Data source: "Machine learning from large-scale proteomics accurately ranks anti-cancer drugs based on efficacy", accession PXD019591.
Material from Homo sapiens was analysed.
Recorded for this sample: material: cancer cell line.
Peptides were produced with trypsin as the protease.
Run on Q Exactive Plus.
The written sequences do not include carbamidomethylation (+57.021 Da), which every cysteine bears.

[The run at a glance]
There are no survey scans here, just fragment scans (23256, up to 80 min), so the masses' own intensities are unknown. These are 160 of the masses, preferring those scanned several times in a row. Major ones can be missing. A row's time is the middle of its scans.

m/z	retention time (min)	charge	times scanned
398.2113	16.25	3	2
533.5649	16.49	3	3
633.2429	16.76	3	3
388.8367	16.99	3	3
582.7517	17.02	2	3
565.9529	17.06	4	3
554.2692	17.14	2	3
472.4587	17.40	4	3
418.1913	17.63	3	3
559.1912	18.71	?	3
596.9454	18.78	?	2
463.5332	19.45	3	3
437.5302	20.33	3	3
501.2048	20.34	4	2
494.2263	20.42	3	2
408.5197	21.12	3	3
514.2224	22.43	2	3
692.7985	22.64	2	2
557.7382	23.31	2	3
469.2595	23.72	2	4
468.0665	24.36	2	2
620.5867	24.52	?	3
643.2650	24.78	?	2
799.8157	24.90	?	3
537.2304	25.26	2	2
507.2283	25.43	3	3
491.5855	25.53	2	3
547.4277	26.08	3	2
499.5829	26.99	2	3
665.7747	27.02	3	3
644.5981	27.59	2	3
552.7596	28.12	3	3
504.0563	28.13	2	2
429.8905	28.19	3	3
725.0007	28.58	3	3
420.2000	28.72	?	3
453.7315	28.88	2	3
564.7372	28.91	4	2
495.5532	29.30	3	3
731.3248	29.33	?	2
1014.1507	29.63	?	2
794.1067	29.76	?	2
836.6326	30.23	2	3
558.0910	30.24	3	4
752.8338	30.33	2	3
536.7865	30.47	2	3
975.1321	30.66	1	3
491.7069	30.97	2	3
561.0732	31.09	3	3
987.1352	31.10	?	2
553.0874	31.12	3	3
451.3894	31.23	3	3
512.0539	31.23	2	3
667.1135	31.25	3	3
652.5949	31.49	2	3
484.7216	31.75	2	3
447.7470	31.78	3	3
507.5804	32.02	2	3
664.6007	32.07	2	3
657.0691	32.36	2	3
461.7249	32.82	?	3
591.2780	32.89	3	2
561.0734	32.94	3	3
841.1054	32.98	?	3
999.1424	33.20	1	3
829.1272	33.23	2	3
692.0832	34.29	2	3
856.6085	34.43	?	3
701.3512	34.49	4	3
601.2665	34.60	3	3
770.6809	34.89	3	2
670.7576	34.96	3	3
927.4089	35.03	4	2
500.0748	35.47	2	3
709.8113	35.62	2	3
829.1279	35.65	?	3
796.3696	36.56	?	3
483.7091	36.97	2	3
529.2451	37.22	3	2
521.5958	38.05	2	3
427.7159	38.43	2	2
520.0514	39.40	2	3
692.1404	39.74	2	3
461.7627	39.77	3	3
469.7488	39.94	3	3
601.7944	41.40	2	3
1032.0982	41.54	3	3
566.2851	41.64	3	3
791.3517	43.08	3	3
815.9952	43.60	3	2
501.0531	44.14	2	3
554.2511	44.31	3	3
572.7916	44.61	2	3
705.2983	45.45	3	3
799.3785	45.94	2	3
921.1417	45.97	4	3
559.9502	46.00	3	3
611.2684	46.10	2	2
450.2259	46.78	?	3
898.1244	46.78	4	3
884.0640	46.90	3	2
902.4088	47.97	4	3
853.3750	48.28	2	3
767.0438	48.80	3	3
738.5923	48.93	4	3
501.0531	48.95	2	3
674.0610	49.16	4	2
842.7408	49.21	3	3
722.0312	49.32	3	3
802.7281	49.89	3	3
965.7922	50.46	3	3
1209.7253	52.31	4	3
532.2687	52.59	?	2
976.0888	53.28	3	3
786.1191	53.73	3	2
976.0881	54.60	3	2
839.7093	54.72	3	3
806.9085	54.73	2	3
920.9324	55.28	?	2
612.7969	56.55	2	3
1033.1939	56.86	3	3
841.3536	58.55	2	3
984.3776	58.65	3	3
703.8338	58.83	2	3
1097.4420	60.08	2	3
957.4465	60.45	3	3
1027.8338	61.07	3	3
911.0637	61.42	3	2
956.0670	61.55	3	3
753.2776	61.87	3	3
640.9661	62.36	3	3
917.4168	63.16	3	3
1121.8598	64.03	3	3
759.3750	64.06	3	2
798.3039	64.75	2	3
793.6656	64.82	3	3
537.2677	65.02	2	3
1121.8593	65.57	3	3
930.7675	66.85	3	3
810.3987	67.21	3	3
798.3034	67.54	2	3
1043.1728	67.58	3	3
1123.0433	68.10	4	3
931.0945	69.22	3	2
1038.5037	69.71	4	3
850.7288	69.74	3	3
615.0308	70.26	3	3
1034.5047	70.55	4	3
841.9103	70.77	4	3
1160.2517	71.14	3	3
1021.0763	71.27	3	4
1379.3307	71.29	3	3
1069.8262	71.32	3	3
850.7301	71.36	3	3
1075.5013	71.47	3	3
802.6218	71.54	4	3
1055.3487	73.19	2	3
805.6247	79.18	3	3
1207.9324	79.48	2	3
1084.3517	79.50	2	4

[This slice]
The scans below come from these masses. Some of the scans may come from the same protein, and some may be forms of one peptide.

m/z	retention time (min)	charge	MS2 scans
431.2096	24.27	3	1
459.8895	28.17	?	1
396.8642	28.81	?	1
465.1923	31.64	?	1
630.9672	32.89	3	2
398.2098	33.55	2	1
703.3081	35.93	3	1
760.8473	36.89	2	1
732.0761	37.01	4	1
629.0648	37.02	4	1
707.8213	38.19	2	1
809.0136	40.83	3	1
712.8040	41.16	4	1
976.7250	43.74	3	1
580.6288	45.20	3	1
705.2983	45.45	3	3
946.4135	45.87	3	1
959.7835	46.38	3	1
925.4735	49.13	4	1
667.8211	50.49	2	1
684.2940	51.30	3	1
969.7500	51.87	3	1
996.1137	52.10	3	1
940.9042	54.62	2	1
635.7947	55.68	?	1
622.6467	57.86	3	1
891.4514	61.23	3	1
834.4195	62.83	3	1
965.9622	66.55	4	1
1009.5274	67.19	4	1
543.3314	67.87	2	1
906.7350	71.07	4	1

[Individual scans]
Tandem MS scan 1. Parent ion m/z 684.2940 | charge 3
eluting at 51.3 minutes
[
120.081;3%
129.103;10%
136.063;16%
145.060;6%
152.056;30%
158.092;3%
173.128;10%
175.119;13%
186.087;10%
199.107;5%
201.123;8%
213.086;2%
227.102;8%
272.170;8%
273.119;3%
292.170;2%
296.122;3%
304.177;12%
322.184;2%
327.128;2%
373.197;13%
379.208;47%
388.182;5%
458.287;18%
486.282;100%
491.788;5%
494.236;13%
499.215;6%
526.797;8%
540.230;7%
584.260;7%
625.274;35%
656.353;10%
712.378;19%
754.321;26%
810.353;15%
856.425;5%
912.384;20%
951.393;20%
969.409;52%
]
Plausible peptides: {"RFS[+79.9663]IPESGQGGTEMDGFR": "99%"}
Identified fragments:
- 486.282: b4-H3PO4
- 969.409: y9
- 379.208: y3
- 625.274: y5
- 754.321: y6
- 912.384: y8
- 951.393: y9-H2O
- 712.378: b6-H3PO4
- 810.353: b6
- 373.197: b3-H3PO4
- 175.119: y1
- 494.236: y4
- 304.177: b2
- 186.087: int GQ
- 227.102: int PE
- 540.230: y10-H2O++
- 584.260: b4
- 145.060: int SG
- 499.215: int PESGQ
- 199.107: int PE-CO
- 856.425: b8-H3PO4
- 273.119: int SGQ
- 158.092: y1-NH3
- 120.081: imm. F
- 292.170: b5-H3PO4++
- 322.184: y2

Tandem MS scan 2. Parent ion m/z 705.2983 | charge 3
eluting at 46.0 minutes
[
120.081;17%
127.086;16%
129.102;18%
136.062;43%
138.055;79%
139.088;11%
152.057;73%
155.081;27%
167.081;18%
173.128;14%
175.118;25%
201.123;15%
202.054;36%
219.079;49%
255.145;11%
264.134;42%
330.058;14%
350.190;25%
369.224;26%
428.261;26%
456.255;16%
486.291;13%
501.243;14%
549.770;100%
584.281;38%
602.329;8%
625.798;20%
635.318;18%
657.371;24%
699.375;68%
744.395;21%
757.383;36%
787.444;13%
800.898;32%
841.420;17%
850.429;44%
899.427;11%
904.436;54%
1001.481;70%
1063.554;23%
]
Plausible peptides: {"AM[+15.9949]VS[+79.9663]PFHS[+79.9663]PPSTPSSPGVR": "25%", "AM[+15.9949]VSPFHS[+79.9663]PPST[+79.9663]PSSPGVR": "20%", "AM[+15.9949]VS[+79.9663]PFHSPPST[+79.9663]PSSPGVR": "20%", "AM[+15.9949]VSPFHS[+79.9663]PPS[+79.9663]TPSSPGVR": "15%", "none of these": "20%"}
Too few site-determining ions to place the modification firmly.
Identified fragments (first sequence):
- 699.375: y7
- 219.079: b2
- 155.081: b2-CH4SO
- 428.261: y4
- 175.118: y1
- 350.190: y7++
- 1063.554: y11-H2O
- 120.081: imm. F
- 899.427: y17-H3PO4++
- 602.329: y6

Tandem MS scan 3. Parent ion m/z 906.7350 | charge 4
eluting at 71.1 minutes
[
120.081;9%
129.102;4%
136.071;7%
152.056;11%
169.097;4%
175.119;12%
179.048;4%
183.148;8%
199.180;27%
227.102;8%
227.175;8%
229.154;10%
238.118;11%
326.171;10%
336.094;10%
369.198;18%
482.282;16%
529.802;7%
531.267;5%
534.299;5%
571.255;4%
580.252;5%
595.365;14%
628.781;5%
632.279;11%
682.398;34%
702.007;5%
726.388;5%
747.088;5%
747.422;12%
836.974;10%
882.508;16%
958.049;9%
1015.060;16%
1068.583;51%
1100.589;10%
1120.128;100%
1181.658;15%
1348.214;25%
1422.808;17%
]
Plausible peptides: {"LLPAS[+79.9663]PAKAPETEPIDVAAHLQLLGESLSLIGHR": "90%"}
Identified fragments:
- 1120.128: y21++
- 1068.583: y10
- 682.398: y6
- 199.180: a2
- 1348.214: y25++
- 369.198: y3
- 1422.808: y13
- 1015.060: y19++
- 482.282: y4
- 882.508: y8
- 1181.658: y11
- 595.365: y5
- 175.119: y1
- 632.279: int PAS[+79.9663]PAK
- 836.974: y15++
- 326.171: int PID
- 336.094: int PAS[+79.9663]
- 227.102: int PE
- 227.175: b2
- 747.088: y21+++
- 169.097: int PA

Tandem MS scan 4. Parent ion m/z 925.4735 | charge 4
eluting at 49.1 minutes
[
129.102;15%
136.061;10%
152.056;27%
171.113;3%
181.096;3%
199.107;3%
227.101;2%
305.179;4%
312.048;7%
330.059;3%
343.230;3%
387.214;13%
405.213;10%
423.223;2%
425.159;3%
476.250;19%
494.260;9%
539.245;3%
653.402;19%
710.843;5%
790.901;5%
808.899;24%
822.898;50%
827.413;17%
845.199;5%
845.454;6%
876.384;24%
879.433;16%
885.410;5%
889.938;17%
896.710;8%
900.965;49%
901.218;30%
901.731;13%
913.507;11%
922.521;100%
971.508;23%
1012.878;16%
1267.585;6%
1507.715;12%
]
Plausible peptides: {"[-17.0265]-QLPTAAPDKTEVTGDHIPTPQDLPQRKPS[+79.9663]LVASK": "50%", "[-17.0265]-QLPTAAPDKTEVTGDHIPTPQDLPQRKPSLVAS[+79.9663]K": "5%", "none of these": "45%"}
Too few site-determining ions to place the modification firmly.
Identified fragments (first sequence):
- 922.521: y17-H3PO4++
- 822.898: b16++
- 900.965: precursor-H3PO4++++
- 901.218: precursor-H3PO4++++ isotope
- 971.508: y17++
- 653.402: y12-H3PO4++
- 476.250: b5-H2O
- 879.433: b17++
- 129.102: y1-H2O
- 1507.715: b15
- 405.213: b4-H2O
- 494.260: b5
- 305.179: y3
- 181.096: int PT-H2O
- 199.107: int PT
- 171.113: int VA
- 539.245: int PTPQD
- 423.223: b4

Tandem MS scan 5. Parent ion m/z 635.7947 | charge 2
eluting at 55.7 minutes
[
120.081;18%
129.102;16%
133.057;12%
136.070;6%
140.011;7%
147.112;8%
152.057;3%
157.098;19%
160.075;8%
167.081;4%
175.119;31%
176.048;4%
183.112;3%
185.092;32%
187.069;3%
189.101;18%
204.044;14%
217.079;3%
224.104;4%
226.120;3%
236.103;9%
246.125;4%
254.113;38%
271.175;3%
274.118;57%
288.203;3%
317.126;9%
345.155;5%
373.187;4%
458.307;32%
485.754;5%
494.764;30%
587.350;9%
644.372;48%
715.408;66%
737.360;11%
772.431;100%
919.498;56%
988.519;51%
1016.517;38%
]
Plausible peptides: {"SPS[+79.9663]FGAGEGLLR": "99%"}
Identified fragments:
- 772.431: y8
- 715.408: y7
- 919.498: y9
- 988.519: y10-H3PO4
- 644.372: y6
- 254.113: b3-H3PO4
- 458.307: y4
- 185.092: b2
- 175.119: y1
- 494.764: y10-H3PO4++
- 157.098: a2
- 120.081: imm. F
- 587.350: y5
- 167.081: b2-H2O
- 271.175: y2-NH3
- 288.203: y2
- 187.069: int GE

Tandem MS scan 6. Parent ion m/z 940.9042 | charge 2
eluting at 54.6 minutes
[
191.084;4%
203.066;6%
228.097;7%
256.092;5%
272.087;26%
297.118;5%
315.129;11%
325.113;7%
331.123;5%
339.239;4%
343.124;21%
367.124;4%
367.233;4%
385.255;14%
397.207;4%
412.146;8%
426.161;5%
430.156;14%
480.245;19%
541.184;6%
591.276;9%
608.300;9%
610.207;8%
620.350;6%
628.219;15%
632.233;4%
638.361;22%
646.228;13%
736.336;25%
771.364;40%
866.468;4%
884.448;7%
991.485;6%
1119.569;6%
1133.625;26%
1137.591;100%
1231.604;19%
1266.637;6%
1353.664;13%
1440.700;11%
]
Plausible peptides: {"SDS[+79.9663]ASSEPVGIYQGFEK": "90%", "S[+79.9663]DSASSEPVGIYQGFEK": "10%"}
Too few site-determining ions to place the modification firmly.
Identified fragments (first sequence):
- 1137.591: y10
- 771.364: y6
- 272.087: b3-H3PO4
- 343.124: b4-H3PO4
- 480.245: y4
- 430.156: b5-H3PO4
- 1353.664: y12
- 646.228: b7-H3PO4
- 1440.700: y13
- 608.300: y5
- 591.276: y5-NH3
- 884.448: y7
- 1266.637: y11
- 203.066: b2
- 367.233: int PVGI

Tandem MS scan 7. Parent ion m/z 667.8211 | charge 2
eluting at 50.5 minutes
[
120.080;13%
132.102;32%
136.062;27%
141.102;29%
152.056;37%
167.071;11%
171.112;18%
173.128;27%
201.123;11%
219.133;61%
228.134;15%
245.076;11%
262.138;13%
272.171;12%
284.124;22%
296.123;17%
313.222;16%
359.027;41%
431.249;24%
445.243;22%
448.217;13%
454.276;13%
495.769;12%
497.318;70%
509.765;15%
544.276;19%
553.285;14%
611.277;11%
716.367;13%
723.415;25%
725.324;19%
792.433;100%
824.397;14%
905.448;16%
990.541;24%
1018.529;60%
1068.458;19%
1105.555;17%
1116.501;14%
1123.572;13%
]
Plausible peptides: {"LGGLRPES[+79.9663]PESL": "99%"}
Identified fragments:
- 792.433: b8-H3PO4
- 497.318: b5
- 219.133: y2
- 1018.529: b10-H3PO4
- 132.102: y1
- 723.415: b7
- 445.243: b9-H3PO4++
- 171.112: b2
- 1105.555: b11-H3PO4
- 509.765: b10-H3PO4++
- 228.134: b3
- 553.285: b11-H3PO4++
- 1116.501: b10
- 1123.572: y11-H3PO4
- 201.123: y2-H2O
- 611.277: y11++

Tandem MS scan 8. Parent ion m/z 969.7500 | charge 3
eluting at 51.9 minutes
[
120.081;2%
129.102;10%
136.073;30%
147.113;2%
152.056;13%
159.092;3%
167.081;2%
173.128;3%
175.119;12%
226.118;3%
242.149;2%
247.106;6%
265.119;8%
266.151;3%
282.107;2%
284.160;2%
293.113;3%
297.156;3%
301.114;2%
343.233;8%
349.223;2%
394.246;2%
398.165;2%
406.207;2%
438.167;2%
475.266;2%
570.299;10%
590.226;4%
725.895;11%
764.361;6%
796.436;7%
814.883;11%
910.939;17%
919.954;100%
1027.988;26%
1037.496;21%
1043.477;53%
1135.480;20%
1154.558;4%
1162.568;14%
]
Plausible peptides: {"EYYS[+79.9663]TESEPLTNGGQKPSSSDTFFR": "65%", "EYYST[+79.9663]ESEPLTNGGQKPSSSDTFFR": "15%", "EYY[+79.9663]STESEPLTNGGQKPSSSDTFFR": "10%", "none of these": "10%"}
Too few site-determining ions to place the modification firmly.
Identified fragments (first sequence):
- 919.954: y17++
- 1043.477: y9
- 136.073: imm. Y
- 1027.988: y19++
- 910.939: y17-H2O++
- 175.119: y1
- 814.883: y15++
- 570.299: y4
- 265.119: a2
- 764.361: y14++
- 293.113: b2
- 438.167: b3-H2O
- 120.081: imm. F

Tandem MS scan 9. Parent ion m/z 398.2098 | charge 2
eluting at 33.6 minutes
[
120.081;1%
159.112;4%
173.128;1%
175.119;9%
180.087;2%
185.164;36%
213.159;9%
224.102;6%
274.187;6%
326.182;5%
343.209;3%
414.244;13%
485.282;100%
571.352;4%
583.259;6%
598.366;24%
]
Plausible peptides: {"VLAAS[+79.9663]VR": "98%"}
Identified fragments:
- 485.282: y5-H3PO4
- 185.164: a2
- 598.366: y6-H3PO4
- 414.244: y4-H3PO4
- 175.119: y1
- 213.159: b2
- 583.259: y5
- 274.187: y2
- 343.209: y3-H3PO4

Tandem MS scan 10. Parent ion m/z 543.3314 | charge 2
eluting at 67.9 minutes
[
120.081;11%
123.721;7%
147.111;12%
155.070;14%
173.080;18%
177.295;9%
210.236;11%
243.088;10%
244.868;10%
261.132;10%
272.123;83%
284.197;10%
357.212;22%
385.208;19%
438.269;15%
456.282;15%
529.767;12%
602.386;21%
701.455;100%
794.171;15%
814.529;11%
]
Plausible peptides: {"VGDIIQIISK": "55%", "none of these": "45%"}
Identified fragments:
- 701.455: y6
- 272.123: b3
- 357.212: a4
- 385.208: b4
- 456.282: y8-H2O++
- 147.111: y1
- 814.529: y7

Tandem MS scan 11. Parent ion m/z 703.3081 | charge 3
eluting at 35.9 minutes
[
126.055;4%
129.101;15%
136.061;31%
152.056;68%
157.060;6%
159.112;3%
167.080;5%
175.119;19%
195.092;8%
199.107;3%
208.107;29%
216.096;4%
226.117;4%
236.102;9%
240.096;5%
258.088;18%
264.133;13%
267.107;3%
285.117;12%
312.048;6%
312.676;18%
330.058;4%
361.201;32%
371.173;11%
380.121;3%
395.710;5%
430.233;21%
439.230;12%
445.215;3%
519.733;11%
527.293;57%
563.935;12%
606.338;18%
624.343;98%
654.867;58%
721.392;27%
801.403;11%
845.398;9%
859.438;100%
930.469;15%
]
Plausible peptides: {"AGSSPCLGSSSAASS[+79.9663]PPPPASR": "80%", "AGSSPCLGSSSAAS[+79.9663]SPPPPASR": "5%"}
Too few site-determining ions to place the modification firmly.
Identified fragments (first sequence):
- 624.343: y6
- 527.293: y5
- 361.201: y7++
- 721.392: y7
- 430.233: y4
- 175.119: y1
- 312.676: y6++
- 258.088: int PC
- 606.338: y6-H2O
- 285.117: b4-H2O
- 439.230: y9-H3PO4++
- 371.173: int PCL
- 395.710: y8-H3PO4++
- 216.096: b3

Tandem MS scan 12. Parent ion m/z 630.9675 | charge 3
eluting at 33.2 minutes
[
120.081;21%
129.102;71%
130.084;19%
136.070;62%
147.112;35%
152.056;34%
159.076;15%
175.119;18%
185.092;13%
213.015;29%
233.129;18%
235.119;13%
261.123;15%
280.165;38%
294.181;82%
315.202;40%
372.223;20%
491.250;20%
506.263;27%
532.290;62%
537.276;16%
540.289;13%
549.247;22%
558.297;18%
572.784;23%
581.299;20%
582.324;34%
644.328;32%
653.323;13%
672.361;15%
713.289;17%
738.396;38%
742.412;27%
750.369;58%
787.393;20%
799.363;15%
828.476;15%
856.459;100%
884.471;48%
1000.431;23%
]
Plausible peptides: {"RVSQSALNPHQS[+79.9663]PDFK": "90%"}
Identified fragments:
- 856.459: b8
- 294.181: y2
- 129.102: y1-H2O
- 750.369: b14-H3PO4++
- 147.112: y1
- 644.328: b12-H3PO4++
- 742.412: b7
- 506.263: y4
- 120.081: b2-NH3++
- 130.084: y1-NH3
- 558.297: b5
- 537.276: b10-NH3++
- 799.363: b14++
- 540.289: b5-H2O

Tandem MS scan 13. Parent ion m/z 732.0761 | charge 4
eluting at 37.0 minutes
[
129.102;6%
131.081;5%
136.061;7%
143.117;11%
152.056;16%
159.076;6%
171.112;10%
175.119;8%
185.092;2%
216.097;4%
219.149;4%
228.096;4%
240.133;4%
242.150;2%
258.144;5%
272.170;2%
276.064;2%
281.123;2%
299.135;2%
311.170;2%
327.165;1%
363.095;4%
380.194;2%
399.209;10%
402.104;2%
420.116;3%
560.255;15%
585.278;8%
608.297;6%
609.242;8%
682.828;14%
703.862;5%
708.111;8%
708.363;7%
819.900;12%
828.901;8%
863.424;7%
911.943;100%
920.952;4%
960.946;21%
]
Plausible peptides: {"VASASAGSCDVPS[+79.9663]PFNHRPGSHLDSHR": "65%", "VASASAGSCDVPSPFNHRPGS[+79.9663]HLDSHR": "25%", "none of these": "10%"}
Too few site-determining ions to place the modification firmly.
Identified fragments (first sequence):
- 911.943: y16-H3PO4++
- 819.900: y14-H2O++
- 143.117: a2
- 171.112: b2
- 399.209: y3
- 175.119: y1
- 828.901: y14++
- 863.424: y15-H3PO4++
- 159.076: int AS
- 131.081: int AS-CO
- 258.144: b3
- 363.095: int SCD
- 240.133: b3-H2O
- 216.097: int SAG
- 420.116: int GSCD
- 311.170: b4-H2O
- 276.064: int CD

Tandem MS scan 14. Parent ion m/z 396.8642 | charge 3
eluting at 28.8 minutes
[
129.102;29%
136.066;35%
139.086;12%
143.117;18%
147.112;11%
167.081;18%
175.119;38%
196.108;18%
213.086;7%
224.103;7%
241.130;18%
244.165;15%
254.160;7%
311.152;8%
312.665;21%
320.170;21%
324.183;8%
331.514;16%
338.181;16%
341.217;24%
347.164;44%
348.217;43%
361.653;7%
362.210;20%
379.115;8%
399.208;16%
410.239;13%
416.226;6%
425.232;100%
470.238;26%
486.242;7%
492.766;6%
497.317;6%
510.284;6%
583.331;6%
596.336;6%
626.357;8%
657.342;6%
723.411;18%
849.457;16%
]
Plausible peptides: {"AGLGS[+79.9663]PERPPK": "99%"}
Identified fragments:
- 425.232: y8-H3PO4++
- 129.102: y1-H2O
- 341.217: y3
- 362.210: y6++
- 723.411: y6
- 849.457: y8-H3PO4
- 244.165: y2
- 147.112: y1
- 626.357: y5
- 510.284: y10-H3PO4++
- 497.317: y4

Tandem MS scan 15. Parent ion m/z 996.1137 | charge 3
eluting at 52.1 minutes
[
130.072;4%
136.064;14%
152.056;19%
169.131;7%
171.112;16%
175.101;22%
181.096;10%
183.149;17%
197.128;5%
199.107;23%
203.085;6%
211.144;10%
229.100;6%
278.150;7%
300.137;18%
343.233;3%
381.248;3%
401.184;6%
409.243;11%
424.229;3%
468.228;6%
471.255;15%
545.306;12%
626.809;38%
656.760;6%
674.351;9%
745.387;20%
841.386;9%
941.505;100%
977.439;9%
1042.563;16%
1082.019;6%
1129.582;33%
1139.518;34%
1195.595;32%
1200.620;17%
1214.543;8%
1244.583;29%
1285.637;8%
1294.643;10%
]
Plausible peptides: {"MAPTPIPTRS[+79.9663]PSDS[+79.9663]STASTPVAEQIER": "20%", "MAPTPIPTRS[+79.9663]PS[+79.9663]DSSTASTPVAEQIER": "15%", "MAPTPIPTRS[+79.9663]PSDSS[+79.9663]TASTPVAEQIER": "15%", "MAPTPIPT[+79.9663]RS[+79.9663]PSDSSTASTPVAEQIER": "10%", "none of these": "40%"}
Too few site-determining ions to place the modification firmly.
Identified fragments (first sequence):
- 941.505: y8
- 1139.518: y21-H3PO4++
- 1129.582: y10
- 1244.583: y23-H3PO4++
- 199.107: int PT
- 745.387: y6
- 300.137: b3
- 1200.620: y11
- 183.149: int PI-CO
- 171.112: int VA
- 1042.563: y9
- 471.255: y8++
- 545.306: y4
- 409.243: int PTPI
- 181.096: int PT-H2O
- 211.144: int PI
- 674.351: y5
- 203.085: b2
- 401.184: b4
- 197.128: int PV

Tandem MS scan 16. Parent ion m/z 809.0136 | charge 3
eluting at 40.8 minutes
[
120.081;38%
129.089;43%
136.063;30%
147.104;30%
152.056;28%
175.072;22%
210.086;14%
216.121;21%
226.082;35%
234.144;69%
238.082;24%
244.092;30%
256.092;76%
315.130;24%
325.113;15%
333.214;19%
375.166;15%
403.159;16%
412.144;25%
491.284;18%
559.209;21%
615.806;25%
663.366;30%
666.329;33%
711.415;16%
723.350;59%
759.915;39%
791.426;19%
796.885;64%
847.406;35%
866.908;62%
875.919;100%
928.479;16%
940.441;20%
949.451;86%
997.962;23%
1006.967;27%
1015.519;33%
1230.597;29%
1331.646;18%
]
Plausible peptides: {"SSS[+79.9663]ADFGTFNTSQSHQTASAVSK": "75%", "SS[+79.9663]SADFGTFNTSQSHQTASAVSK": "15%", "S[+79.9663]SSADFGTFNTSQSHQTASAVSK": "10%"}
Too few site-determining ions to place the modification firmly.
Identified fragments (first sequence):
- 875.919: y17++
- 949.451: y18++
- 234.144: y2
- 796.885: y15++
- 866.908: y17-H2O++
- 723.350: y14++
- 120.081: imm. F
- 847.406: y16++
- 666.329: y13++
- 1015.519: y10
- 663.366: y7
- 244.092: b3-H3PO4
- 1230.597: y12
- 1006.967: y19++
- 615.806: y12++
- 315.130: b4-H3PO4
- 997.962: y19-H2O++
- 175.072: b2
- 940.441: y18-H2O++
- 333.214: y3
- 791.426: y8
- 1331.646: y13
- 491.284: y5
- 928.479: y9

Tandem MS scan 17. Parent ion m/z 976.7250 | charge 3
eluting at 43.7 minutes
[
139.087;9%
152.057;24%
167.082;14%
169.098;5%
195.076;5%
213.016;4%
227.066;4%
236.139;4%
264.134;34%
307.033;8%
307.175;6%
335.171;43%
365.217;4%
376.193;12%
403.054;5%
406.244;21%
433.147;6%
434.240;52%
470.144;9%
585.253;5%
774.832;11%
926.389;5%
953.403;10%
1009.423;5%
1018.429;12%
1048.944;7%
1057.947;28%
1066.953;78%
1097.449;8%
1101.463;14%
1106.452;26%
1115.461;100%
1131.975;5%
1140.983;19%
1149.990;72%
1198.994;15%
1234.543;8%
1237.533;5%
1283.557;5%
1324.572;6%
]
Plausible peptides: {"S[+79.9663]PPAVPS[+79.9663]PPSSTDHSSHFSNFNDNSR": "90%", "S[+79.9663]PPAVPSPPS[+79.9663]STDHSSHFSNFNDNSR": "5%"}
Too few site-determining ions to place the modification firmly.
Identified fragments (first sequence):
- 1066.953: y19++
- 1149.990: y21-H3PO4++
- 434.240: b5-H3PO4
- 335.171: b4-H3PO4
- 264.134: b3-H3PO4
- 1057.947: y19-H2O++
- 1198.994: y21++
- 1101.463: y20-H3PO4++
- 167.082: b2-H3PO4
- 1018.429: y18++
- 376.193: y3
- 774.832: y13++
- 953.403: y8
- 433.147: b4
- 1324.572: y11
- 1283.557: y24-H3PO4++
- 1009.423: y18-H2O++
- 169.098: int PA
- 1237.533: y10
- 585.253: int PPSSTD
- 926.389: y16++
- 365.217: int PPAV

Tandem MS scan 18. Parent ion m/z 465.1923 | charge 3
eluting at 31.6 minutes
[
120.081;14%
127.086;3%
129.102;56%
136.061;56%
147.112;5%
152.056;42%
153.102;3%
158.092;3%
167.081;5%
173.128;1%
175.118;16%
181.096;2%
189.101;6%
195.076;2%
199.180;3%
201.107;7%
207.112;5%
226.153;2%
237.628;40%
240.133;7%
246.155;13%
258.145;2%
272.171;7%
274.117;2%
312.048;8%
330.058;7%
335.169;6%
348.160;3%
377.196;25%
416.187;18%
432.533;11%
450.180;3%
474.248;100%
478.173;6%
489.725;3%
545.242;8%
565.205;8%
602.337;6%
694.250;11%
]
Plausible peptides: {"S[+79.9663]FTCSEKPMAR": "75%", "SFT[+79.9663]CSEKPMAR": "25%"}
Too few site-determining ions to place the modification firmly.
Identified fragments (first sequence):
- 474.248: y4
- 237.628: y4++
- 377.196: y3
- 175.118: y1
- 120.081: imm. F
- 246.155: y2
- 432.533: precursor-H3PO4+++
- 694.250: b6-H3PO4
- 565.205: b5-H3PO4
- 240.133: int EK-H2O
- 602.337: y5
- 478.173: b4-H3PO4
- 189.101: y3++
- 489.725: y8++
- 158.092: y1-NH3
- 258.145: int EK
- 226.153: int KP

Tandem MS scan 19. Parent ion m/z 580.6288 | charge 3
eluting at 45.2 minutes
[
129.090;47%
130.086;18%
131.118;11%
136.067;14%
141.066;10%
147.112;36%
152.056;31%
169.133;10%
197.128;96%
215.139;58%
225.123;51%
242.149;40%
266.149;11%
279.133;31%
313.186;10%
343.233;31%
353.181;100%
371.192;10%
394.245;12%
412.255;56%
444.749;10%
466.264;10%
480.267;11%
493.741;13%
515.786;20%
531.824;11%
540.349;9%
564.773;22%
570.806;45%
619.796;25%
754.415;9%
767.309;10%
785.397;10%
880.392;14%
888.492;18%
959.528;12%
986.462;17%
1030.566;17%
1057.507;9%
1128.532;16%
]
Plausible peptides: unknown

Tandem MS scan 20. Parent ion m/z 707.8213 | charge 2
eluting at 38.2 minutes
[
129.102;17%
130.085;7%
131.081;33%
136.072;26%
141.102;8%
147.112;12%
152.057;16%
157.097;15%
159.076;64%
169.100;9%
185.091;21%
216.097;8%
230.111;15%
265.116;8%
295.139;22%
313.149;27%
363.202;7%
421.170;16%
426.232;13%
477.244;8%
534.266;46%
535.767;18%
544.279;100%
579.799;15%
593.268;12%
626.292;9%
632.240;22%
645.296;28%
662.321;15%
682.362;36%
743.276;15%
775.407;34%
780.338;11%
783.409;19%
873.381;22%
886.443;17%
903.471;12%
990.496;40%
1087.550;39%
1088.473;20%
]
Plausible peptides: {"SAAPSQLQGNS[+79.9663]FK": "99%"}
Identified fragments:
- 544.279: y10-H3PO4++
- 159.076: b2
- 534.266: y5-H3PO4
- 990.496: y9-H3PO4
- 1087.550: y10-H3PO4
- 775.407: y7-H3PO4
- 131.081: a2
- 313.149: int PSQ
- 295.139: int PSQ-H2O
- 632.240: y5
- 873.381: y7
- 185.091: int PS
- 1088.473: y9
- 129.102: y1-H2O
- 743.276: y6-NH3
- 230.111: b3
- 662.321: y6-H3PO4
- 157.097: int PS-CO
- 579.799: y11-H3PO4++
- 426.232: int PSQL
- 147.112: y1
- 903.471: y8-H3PO4
- 593.268: y10++
- 477.244: y4-H3PO4
- 216.097: int SQ
- 363.202: y3-H3PO4
- 130.085: y1-NH3

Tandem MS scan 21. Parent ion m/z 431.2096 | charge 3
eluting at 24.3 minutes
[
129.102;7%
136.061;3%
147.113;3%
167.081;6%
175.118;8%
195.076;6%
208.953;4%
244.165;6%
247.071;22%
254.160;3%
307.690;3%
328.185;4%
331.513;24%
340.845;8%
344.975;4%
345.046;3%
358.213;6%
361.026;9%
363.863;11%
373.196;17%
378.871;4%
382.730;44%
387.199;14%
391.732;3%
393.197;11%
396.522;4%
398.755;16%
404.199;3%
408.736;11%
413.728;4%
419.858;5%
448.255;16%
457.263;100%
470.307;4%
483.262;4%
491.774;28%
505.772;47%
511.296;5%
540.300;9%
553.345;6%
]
Plausible peptides: {"NPS[+79.9663]PTTRPVSR": "99%"}
Identified fragments:
- 457.263: y8++
- 491.774: y9-H3PO4++
- 448.255: y8-H2O++
- 393.197: y10+++
- 408.736: y7++
- 540.300: y10-H3PO4++
- 175.118: y1
- 195.076: b2-NH3
- 358.213: y6++
- 307.690: y5++

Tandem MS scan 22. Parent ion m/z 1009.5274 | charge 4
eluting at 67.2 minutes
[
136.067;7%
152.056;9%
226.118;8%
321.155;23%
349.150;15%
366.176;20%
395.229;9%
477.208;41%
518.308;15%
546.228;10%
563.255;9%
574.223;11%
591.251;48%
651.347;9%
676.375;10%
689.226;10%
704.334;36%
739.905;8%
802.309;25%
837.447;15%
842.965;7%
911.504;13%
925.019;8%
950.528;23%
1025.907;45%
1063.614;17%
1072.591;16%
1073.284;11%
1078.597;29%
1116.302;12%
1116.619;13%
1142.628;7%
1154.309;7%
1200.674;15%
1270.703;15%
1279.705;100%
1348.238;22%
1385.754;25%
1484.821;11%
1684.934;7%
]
Plausible peptides: {"[-17.0265]-QAS[+79.9663]PQNLGTPGLLHPQTSPLLHSLVGQHILSVQQFTK": "99%"}
Identified fragments:
- 1279.705: y23++
- 591.251: b6-H3PO4
- 1025.907: y28+++
- 477.208: b5-H3PO4
- 704.334: b7-H3PO4
- 1078.597: y30+++
- 1385.754: y12
- 802.309: b7
- 950.528: y8
- 1348.238: y24++
- 1063.614: y9
- 837.447: y7
- 518.308: int PGLLH
- 1200.674: y10
- 349.150: b4-H3PO4
- 1270.703: y23-H2O++
- 1116.619: y20++
- 911.504: y16++
- 1116.302: y31+++
- 1484.821: y13
- 689.226: b6
- 651.347: y5
- 395.229: y3
- 226.118: int PQ
- 842.965: y15++
- 1154.309: y32+++
- 1684.934: y15

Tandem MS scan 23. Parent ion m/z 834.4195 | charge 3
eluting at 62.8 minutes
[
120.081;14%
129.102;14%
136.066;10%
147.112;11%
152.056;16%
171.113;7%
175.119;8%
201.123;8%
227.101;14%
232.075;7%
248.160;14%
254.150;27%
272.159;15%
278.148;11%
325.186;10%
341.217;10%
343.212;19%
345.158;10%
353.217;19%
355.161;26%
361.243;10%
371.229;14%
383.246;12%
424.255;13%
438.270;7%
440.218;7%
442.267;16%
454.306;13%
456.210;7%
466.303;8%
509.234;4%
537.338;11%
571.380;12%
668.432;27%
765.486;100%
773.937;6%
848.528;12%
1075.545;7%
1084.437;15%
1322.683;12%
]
Plausible peptides: {"ASLVALPEQTASEEET[+79.9663]PPPLLTK": "95%"}
Identified fragments:
- 765.486: y7
- 668.432: y6
- 254.150: b3-H2O
- 355.161: int PEQ
- 353.217: b4-H2O
- 442.267: b5
- 272.159: b3
- 129.102: y1-H2O
- 371.229: b4
- 248.160: y2
- 227.101: int PE
- 424.255: b5-H2O
- 571.380: y5
- 848.528: y8-H3PO4
- 1322.683: y12-H3PO4
- 383.246: y7++
- 537.338: b6-H2O
- 147.112: y1
- 361.243: y3
- 201.123: int SL
- 171.113: int VA
- 456.210: int PEQT
- 1075.545: y9

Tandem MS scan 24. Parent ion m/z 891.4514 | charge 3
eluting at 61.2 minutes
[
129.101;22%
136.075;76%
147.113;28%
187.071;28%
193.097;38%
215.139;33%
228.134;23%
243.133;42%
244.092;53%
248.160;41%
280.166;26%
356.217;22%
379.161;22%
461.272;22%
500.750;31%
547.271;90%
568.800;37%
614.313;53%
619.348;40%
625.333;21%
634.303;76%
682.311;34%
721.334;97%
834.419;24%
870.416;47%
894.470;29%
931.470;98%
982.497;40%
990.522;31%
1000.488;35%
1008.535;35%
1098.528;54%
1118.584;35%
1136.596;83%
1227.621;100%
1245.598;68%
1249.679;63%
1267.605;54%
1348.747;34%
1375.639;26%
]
Plausible peptides: {"ELLVSQHTVQLVGGLS[+79.9663]PLSSPSDTK": "90%"}
Identified fragments:
- 1227.621: y13-H3PO4
- 931.470: y9
- 721.334: y7
- 547.271: y5
- 634.303: y6
- 614.313: y13-H3PO4++
- 243.133: b2
- 248.160: y2
- 1118.584: b10-NH3
- 1000.488: y10-H3PO4
- 215.139: a2
- 500.750: y10-H3PO4++
- 990.522: b9-NH3
- 147.113: y1
- 834.419: y8
- 228.134: int VQ
- 129.101: y1-H2O
- 356.217: b3

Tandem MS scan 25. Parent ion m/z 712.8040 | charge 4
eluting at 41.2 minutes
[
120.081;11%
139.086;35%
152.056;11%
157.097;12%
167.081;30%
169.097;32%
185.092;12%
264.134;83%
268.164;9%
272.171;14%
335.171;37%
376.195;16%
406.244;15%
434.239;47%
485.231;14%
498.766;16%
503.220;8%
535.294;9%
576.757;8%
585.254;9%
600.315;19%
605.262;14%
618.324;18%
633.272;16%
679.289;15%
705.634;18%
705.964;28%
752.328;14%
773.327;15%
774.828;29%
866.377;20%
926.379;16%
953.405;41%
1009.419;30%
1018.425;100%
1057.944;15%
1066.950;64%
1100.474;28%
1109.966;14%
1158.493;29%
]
Against scan 17, this peptide measures about 79.97 Da lighter. The peaks in common include scan 17's y3, y8, y13++, y16++, y18++ and y19++.
Plausible peptides: {"S[+79.9663]PPAVPSPPSSTDHSSHFSNFNDNSR": "95%"}
Identified fragments:
- 1018.425: y18++
- 264.134: b3-H3PO4
- 1066.950: y19++
- 434.239: b5-H3PO4
- 953.405: y8
- 335.171: b4-H3PO4
- 169.097: int PA
- 1009.419: y18-H2O++
- 167.081: b2-H3PO4
- 774.828: y13++
- 1100.474: y9
- 866.377: y7
- 618.324: b7-H3PO4
- 926.379: y16++
- 376.195: y3
- 679.289: y18+++
- 1057.944: y19-H2O++
- 605.262: y5
- 752.328: y6
- 185.092: int PS
- 157.097: int PS-CO
- 120.081: imm. F
- 585.254: int PPSSTD
- 268.164: int PAV

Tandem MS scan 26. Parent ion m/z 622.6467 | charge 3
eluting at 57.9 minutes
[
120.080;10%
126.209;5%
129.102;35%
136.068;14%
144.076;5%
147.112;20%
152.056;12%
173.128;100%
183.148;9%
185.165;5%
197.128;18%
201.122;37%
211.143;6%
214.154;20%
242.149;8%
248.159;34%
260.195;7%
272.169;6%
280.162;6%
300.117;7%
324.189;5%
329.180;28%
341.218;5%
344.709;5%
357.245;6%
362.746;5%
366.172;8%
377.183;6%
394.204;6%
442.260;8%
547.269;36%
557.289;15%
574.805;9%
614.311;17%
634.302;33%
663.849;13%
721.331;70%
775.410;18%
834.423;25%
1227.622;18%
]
Against scan 24, the neutral mass is about 806.41 Da lighter. Shared peaks include scan 24's y1, y2, y5, y6, y7 and y8.
Plausible peptides: {"TVQLVGGLS[+79.9663]PLSSPSDTK": "99%"}
Identified fragments:
- 173.128: a2
- 721.331: y7
- 201.122: b2
- 547.269: y5
- 129.102: y1-H2O
- 248.159: y2
- 634.302: y6
- 329.180: b3
- 834.423: y8
- 147.112: y1
- 214.154: int QL-CO
- 1227.622: y13-H3PO4
- 614.311: y13-H3PO4++
- 557.289: y11-H3PO4++
- 663.849: y14-H3PO4++
- 183.148: int PL-CO
- 442.260: b4
- 242.149: int QL
- 300.117: int PSD
- 211.143: int PL
- 341.218: int VQL

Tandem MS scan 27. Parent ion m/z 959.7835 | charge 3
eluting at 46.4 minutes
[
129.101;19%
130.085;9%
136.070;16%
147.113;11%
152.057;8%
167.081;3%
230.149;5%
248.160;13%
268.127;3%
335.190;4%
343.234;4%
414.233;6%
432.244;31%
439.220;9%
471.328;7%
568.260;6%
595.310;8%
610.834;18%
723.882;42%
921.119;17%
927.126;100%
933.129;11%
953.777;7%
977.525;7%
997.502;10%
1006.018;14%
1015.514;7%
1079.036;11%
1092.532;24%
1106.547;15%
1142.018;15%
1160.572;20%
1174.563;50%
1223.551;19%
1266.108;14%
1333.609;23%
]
Plausible peptides: {"[-17.0265]-QVDLESNPQNRS[+79.9663]PESRPSVVYPSTK": "90%"}
Identified fragments:
- 927.126: precursor-H3PO4+++
- 1174.563: b21-H3PO4++
- 723.882: y13++
- 432.244: y4
- 1333.609: b12-H3PO4
- 129.101: y1-H2O
- 1223.551: b21++
- 610.834: y11++
- 1142.018: b20++
- 1106.547: y20-H3PO4++
- 1006.018: y18-H3PO4++
- 248.160: y2
- 147.113: y1
- 130.085: y1-NH3
- 439.220: b4
- 595.310: y5
- 977.525: y9
- 953.777: precursor-H2O+++
- 414.233: y4-H2O
- 568.260: b5
- 230.149: y2-H2O
- 335.190: y3

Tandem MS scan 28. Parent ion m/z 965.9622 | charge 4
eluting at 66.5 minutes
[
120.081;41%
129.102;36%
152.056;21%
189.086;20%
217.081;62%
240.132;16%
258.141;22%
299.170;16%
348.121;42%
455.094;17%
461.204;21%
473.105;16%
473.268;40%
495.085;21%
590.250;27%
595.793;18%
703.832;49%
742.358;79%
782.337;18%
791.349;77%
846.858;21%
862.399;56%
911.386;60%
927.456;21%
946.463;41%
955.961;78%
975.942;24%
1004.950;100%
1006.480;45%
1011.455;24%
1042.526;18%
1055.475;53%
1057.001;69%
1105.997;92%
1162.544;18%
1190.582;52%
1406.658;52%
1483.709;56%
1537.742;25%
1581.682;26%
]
Plausible peptides: {"SEMIEKPLFDFSLITTGIQEPQTDETRNS[+79.9663]PTQK": "80%", "SEMIEKPLFDFSLITTGIQEPQTDET[+79.9663]RNSPTQK": "10%", "none of these": "10%"}
Too few site-determining ions to place the modification firmly.
Identified fragments (first sequence):
- 1004.950: y17++
- 1105.997: y19++
- 742.358: y13-H3PO4++
- 955.961: y17-H3PO4++
- 791.349: y13++
- 1057.001: y19-H3PO4++
- 217.081: b2
- 911.386: y15-NH3++
- 1483.709: y13-H3PO4
- 1055.475: y18++
- 1406.658: b12-H2O
- 1190.582: b10
- 703.832: b12-H2O++
- 1006.480: y18-H3PO4++
- 348.121: b3
- 120.081: imm. F
- 946.463: b17-H2O++
- 473.268: y4
- 129.102: y1-H2O
- 590.250: b5
- 1581.682: y13
- 1537.742: b13
- 1011.455: y8
- 258.141: y2-NH3
- 846.858: y14-H2O++
- 461.204: b4
- 927.456: y16-H3PO4++
- 189.086: a2
- 1162.544: y20++
- 1042.526: y9-H3PO4
- 782.337: y13-H2O++
- 595.793: b10++
- 299.170: int GIQ

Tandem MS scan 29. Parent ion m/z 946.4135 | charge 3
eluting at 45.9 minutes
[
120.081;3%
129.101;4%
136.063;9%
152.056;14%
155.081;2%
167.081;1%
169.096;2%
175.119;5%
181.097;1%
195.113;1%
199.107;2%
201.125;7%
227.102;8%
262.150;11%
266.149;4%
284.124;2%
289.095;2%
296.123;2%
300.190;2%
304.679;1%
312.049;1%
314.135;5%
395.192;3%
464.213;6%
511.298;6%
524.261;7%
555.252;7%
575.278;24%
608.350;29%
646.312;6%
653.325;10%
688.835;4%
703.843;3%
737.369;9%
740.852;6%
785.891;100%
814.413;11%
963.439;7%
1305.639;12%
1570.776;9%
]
Plausible peptides: {"SIVECQPDASATPGVGTADS[+79.9663]PAAPTDSR": "85%", "none of these": "15%"}
Identified fragments:
- 575.278: y5
- 262.150: y2
- 814.413: y8
- 963.439: y21-H3PO4++
- 201.125: b2
- 740.852: y16-H3PO4++
- 646.312: y6
- 175.119: y1
- 314.135: int PTD
- 284.124: int PDA
- 300.190: b3
- 296.123: int PTD-H2O

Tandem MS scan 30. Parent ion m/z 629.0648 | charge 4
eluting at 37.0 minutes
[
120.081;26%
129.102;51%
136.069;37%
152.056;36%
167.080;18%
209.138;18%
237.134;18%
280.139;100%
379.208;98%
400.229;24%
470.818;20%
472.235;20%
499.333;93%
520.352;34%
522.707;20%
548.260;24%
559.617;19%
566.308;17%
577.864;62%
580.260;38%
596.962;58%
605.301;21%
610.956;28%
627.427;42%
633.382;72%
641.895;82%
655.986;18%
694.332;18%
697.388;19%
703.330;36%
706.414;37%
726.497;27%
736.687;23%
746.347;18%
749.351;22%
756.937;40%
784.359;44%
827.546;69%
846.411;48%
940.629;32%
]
Plausible peptides: {"AAHVPENS[+79.9663]DTEQDVLTVKPVRK": "98%"}
Identified fragments:
- 280.139: b3
- 379.208: b4
- 499.333: y4
- 641.895: y11++
- 633.382: y11-NH3++
- 827.546: y7
- 577.864: y10++
- 129.102: y1-H2O
- 627.427: y5
- 756.937: y13++
- 706.414: y12++
- 520.352: y9++
- 940.629: y8
- 726.497: y6
- 605.301: b6
- 470.818: y8++
- 237.134: int HV
- 209.138: int HV-CO

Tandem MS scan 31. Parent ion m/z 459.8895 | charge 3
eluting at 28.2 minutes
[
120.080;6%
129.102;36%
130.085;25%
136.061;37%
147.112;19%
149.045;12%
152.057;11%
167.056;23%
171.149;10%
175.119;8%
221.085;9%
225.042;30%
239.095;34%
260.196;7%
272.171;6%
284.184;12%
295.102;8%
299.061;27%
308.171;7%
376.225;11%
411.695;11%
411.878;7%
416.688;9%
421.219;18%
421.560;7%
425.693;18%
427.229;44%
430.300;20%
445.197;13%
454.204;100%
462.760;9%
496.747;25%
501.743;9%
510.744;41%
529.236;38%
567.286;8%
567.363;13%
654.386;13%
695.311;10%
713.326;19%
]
Plausible peptides: {"SRESS[+79.9663]PSHGLLK": "45%", "S[+79.9663]RESSPSHGLLK": "35%", "SRES[+79.9663]SPSHGLLK": "15%"}
Too few site-determining ions to place the modification firmly.
Identified fragments (first sequence):
- 454.204: b9-H3PO4++
- 427.229: precursor-H3PO4+++
- 510.744: b10-H3PO4++
- 529.236: b5-H3PO4
- 129.102: y1-H2O
- 130.085: y1-NH3
- 430.300: y4
- 147.112: y1
- 713.326: b7-H3PO4
- 425.693: b8-H3PO4++
- 654.386: y6
- 567.363: y5
- 284.184: y5++
- 376.225: y7++
- 567.286: b11-H3PO4++
- 308.171: int HGL
- 260.196: y2

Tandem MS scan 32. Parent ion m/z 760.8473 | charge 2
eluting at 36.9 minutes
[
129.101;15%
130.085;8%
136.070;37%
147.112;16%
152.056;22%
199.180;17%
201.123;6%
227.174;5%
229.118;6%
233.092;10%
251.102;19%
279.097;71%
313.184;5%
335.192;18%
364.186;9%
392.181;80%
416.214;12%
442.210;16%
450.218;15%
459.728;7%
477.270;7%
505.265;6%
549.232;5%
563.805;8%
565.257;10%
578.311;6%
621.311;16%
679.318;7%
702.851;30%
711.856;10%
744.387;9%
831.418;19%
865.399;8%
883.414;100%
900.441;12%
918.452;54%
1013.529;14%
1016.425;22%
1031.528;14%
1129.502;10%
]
Plausible peptides: {"YDIISS[+79.9663]PSKDSTK": "85%", "YDIISSPS[+79.9663]KDSTK": "15%"}
Too few site-determining ions to place the modification firmly.
Identified fragments (first sequence):
- 392.181: b3
- 279.097: b2
- 918.452: y9-H3PO4
- 1016.425: y9
- 251.102: a2
- 831.418: y8-H3PO4
- 335.192: y3
- 199.180: int II-CO
- 147.112: y1
- 450.218: y4
- 129.101: y1-H2O
- 1031.528: y10-H3PO4
- 416.214: y8-H3PO4++
- 1129.502: y10
- 565.257: y10++
- 711.856: precursor-H3PO4++
- 744.387: y7-H2O
- 364.186: a3
- 130.085: y1-NH3
- 477.270: a4
- 679.318: y12++
- 459.728: y9-H3PO4++
- 578.311: y5
- 229.118: int DI
- 201.123: int IS
- 505.265: b4
- 313.184: int PSK
- 227.174: int II

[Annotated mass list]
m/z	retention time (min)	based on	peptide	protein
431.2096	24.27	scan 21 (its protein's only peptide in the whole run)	NPS[+79.9663]PTTRPVSR	CIZ1 (rests on one peptide)
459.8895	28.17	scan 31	SRESS[+79.9663]PSHGLLK (site uncertain)	VCPIP1
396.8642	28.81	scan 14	AGLGS[+79.9663]PERPPK	CCDC86
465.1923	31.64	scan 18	S[+79.9663]FTCSEKPMAR (site uncertain)	ARHGEF17
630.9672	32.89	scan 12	RVSQSALNPHQS[+79.9663]PDFK	MAP3K20
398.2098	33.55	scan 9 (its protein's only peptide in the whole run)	VLAAS[+79.9663]VR	ZNF787 (rests on one peptide)
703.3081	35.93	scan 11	AGSSPCLGSSSAASS[+79.9663]PPPPASR (site uncertain)	SRCAP
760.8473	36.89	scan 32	YDIISS[+79.9663]PSKDSTK (site uncertain)	NIPBL
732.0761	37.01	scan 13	VASASAGSCDVPS[+79.9663]PFNHRPGSHLDSHR (site uncertain)	DBN1
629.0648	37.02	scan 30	AAHVPENS[+79.9663]DTEQDVLTVKPVRK	ZNF106
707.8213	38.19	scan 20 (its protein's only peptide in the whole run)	SAAPSQLQGNS[+79.9663]FK	RAD54B (rests on one peptide)
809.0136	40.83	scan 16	SSS[+79.9663]ADFGTFNTSQSHQTASAVSK (site uncertain)	AGFG1
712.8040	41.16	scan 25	S[+79.9663]PPAVPSPPSSTDHSSHFSNFNDNSR	HELZ
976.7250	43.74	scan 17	S[+79.9663]PPAVPS[+79.9663]PPSSTDHSSHFSNFNDNSR (site uncertain)	HELZ
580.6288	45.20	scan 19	not assigned	-
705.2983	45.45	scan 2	AM[+15.9949]VS[+79.9663]PFHS[+79.9663]PPSTPSSPGVR (only a guess)	RCSD1, if the peptide is right
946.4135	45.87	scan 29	SIVECQPDASATPGVGTADS[+79.9663]PAAPTDSR	TICRR
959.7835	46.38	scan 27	[-17.0265]-QVDLESNPQNRS[+79.9663]PESRPSVVYPSTK	HELZ
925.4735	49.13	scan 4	[-17.0265]-QLPTAAPDKTEVTGDHIPTPQDLPQRKPS[+79.9663]LVASK (only a guess)	ARPP19, if the peptide is right
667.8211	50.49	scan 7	LGGLRPES[+79.9663]PESL	CCDC86
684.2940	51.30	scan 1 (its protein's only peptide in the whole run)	RFS[+79.9663]IPESGQGGTEMDGFR	RIPK3 (rests on one peptide)
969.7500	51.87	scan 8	EYYS[+79.9663]TESEPLTNGGQKPSSSDTFFR (site uncertain)	BLTP3B
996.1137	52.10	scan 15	MAPTPIPTRS[+79.9663]PSDS[+79.9663]STASTPVAEQIER (only a guess)	DBN1, if the peptide is right
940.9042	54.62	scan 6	SDS[+79.9663]ASSEPVGIYQGFEK (site uncertain)	PRKCD
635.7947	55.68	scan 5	SPS[+79.9663]FGAGEGLLR	ARHGEF17
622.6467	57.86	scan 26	TVQLVGGLS[+79.9663]PLSSPSDTK	ACIN1
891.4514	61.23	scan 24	ELLVSQHTVQLVGGLS[+79.9663]PLSSPSDTK	ACIN1
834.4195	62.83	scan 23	ASLVALPEQTASEEET[+79.9663]PPPLLTK	ACIN1
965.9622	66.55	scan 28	SEMIEKPLFDFSLITTGIQEPQTDETRNS[+79.9663]PTQK (site uncertain)	ZNF106
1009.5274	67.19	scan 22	[-17.0265]-QAS[+79.9663]PQNLGTPGLLHPQTSPLLHSLVGQHILSVQQFTK	CAD
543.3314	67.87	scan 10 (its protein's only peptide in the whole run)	VGDIIQIISK (uncertain)	CASK (or a close relative), if the peptide is right (rests on one peptide)
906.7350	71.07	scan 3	LLPAS[+79.9663]PAKAPETEPIDVAAHLQLLGESLSLIGHR	HMGXB4

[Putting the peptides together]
- Scans 5 and 18: 2 peptides of Rho guanine nucleotide exchange factor 17 (ARHGEF17, Q96PE2). These scans cover residues 418-429 and 546-556 of its 2063 residues.
- Scans 7 and 14: 2 peptides of Coiled-coil domain-containing protein 86 (CCDC86, Q9H6F5). These scans cover residues 11-22 and 54-64 of its 360 residues.
- Scans 17, 25 and 27: 2 peptides of Probable helicase with zinc finger domain (HELZ, P42694). These scans cover residues 1306-1330 and 1614-1639 of its 1942 residues.
- Scans 23, 24 and 26: 3 peptides of Apoptotic chromatin condensation inducer in the nucleus (ACIN1, Q9UKV3). These scans cover residues 399-421 and 463-487 of its 1341 residues.
- Scans 28 and 30: 2 peptides of Zinc finger protein 106 (ZNF106, Q9H2Y7). These scans cover residues 372-404 and 1363-1384 of its 1883 residues.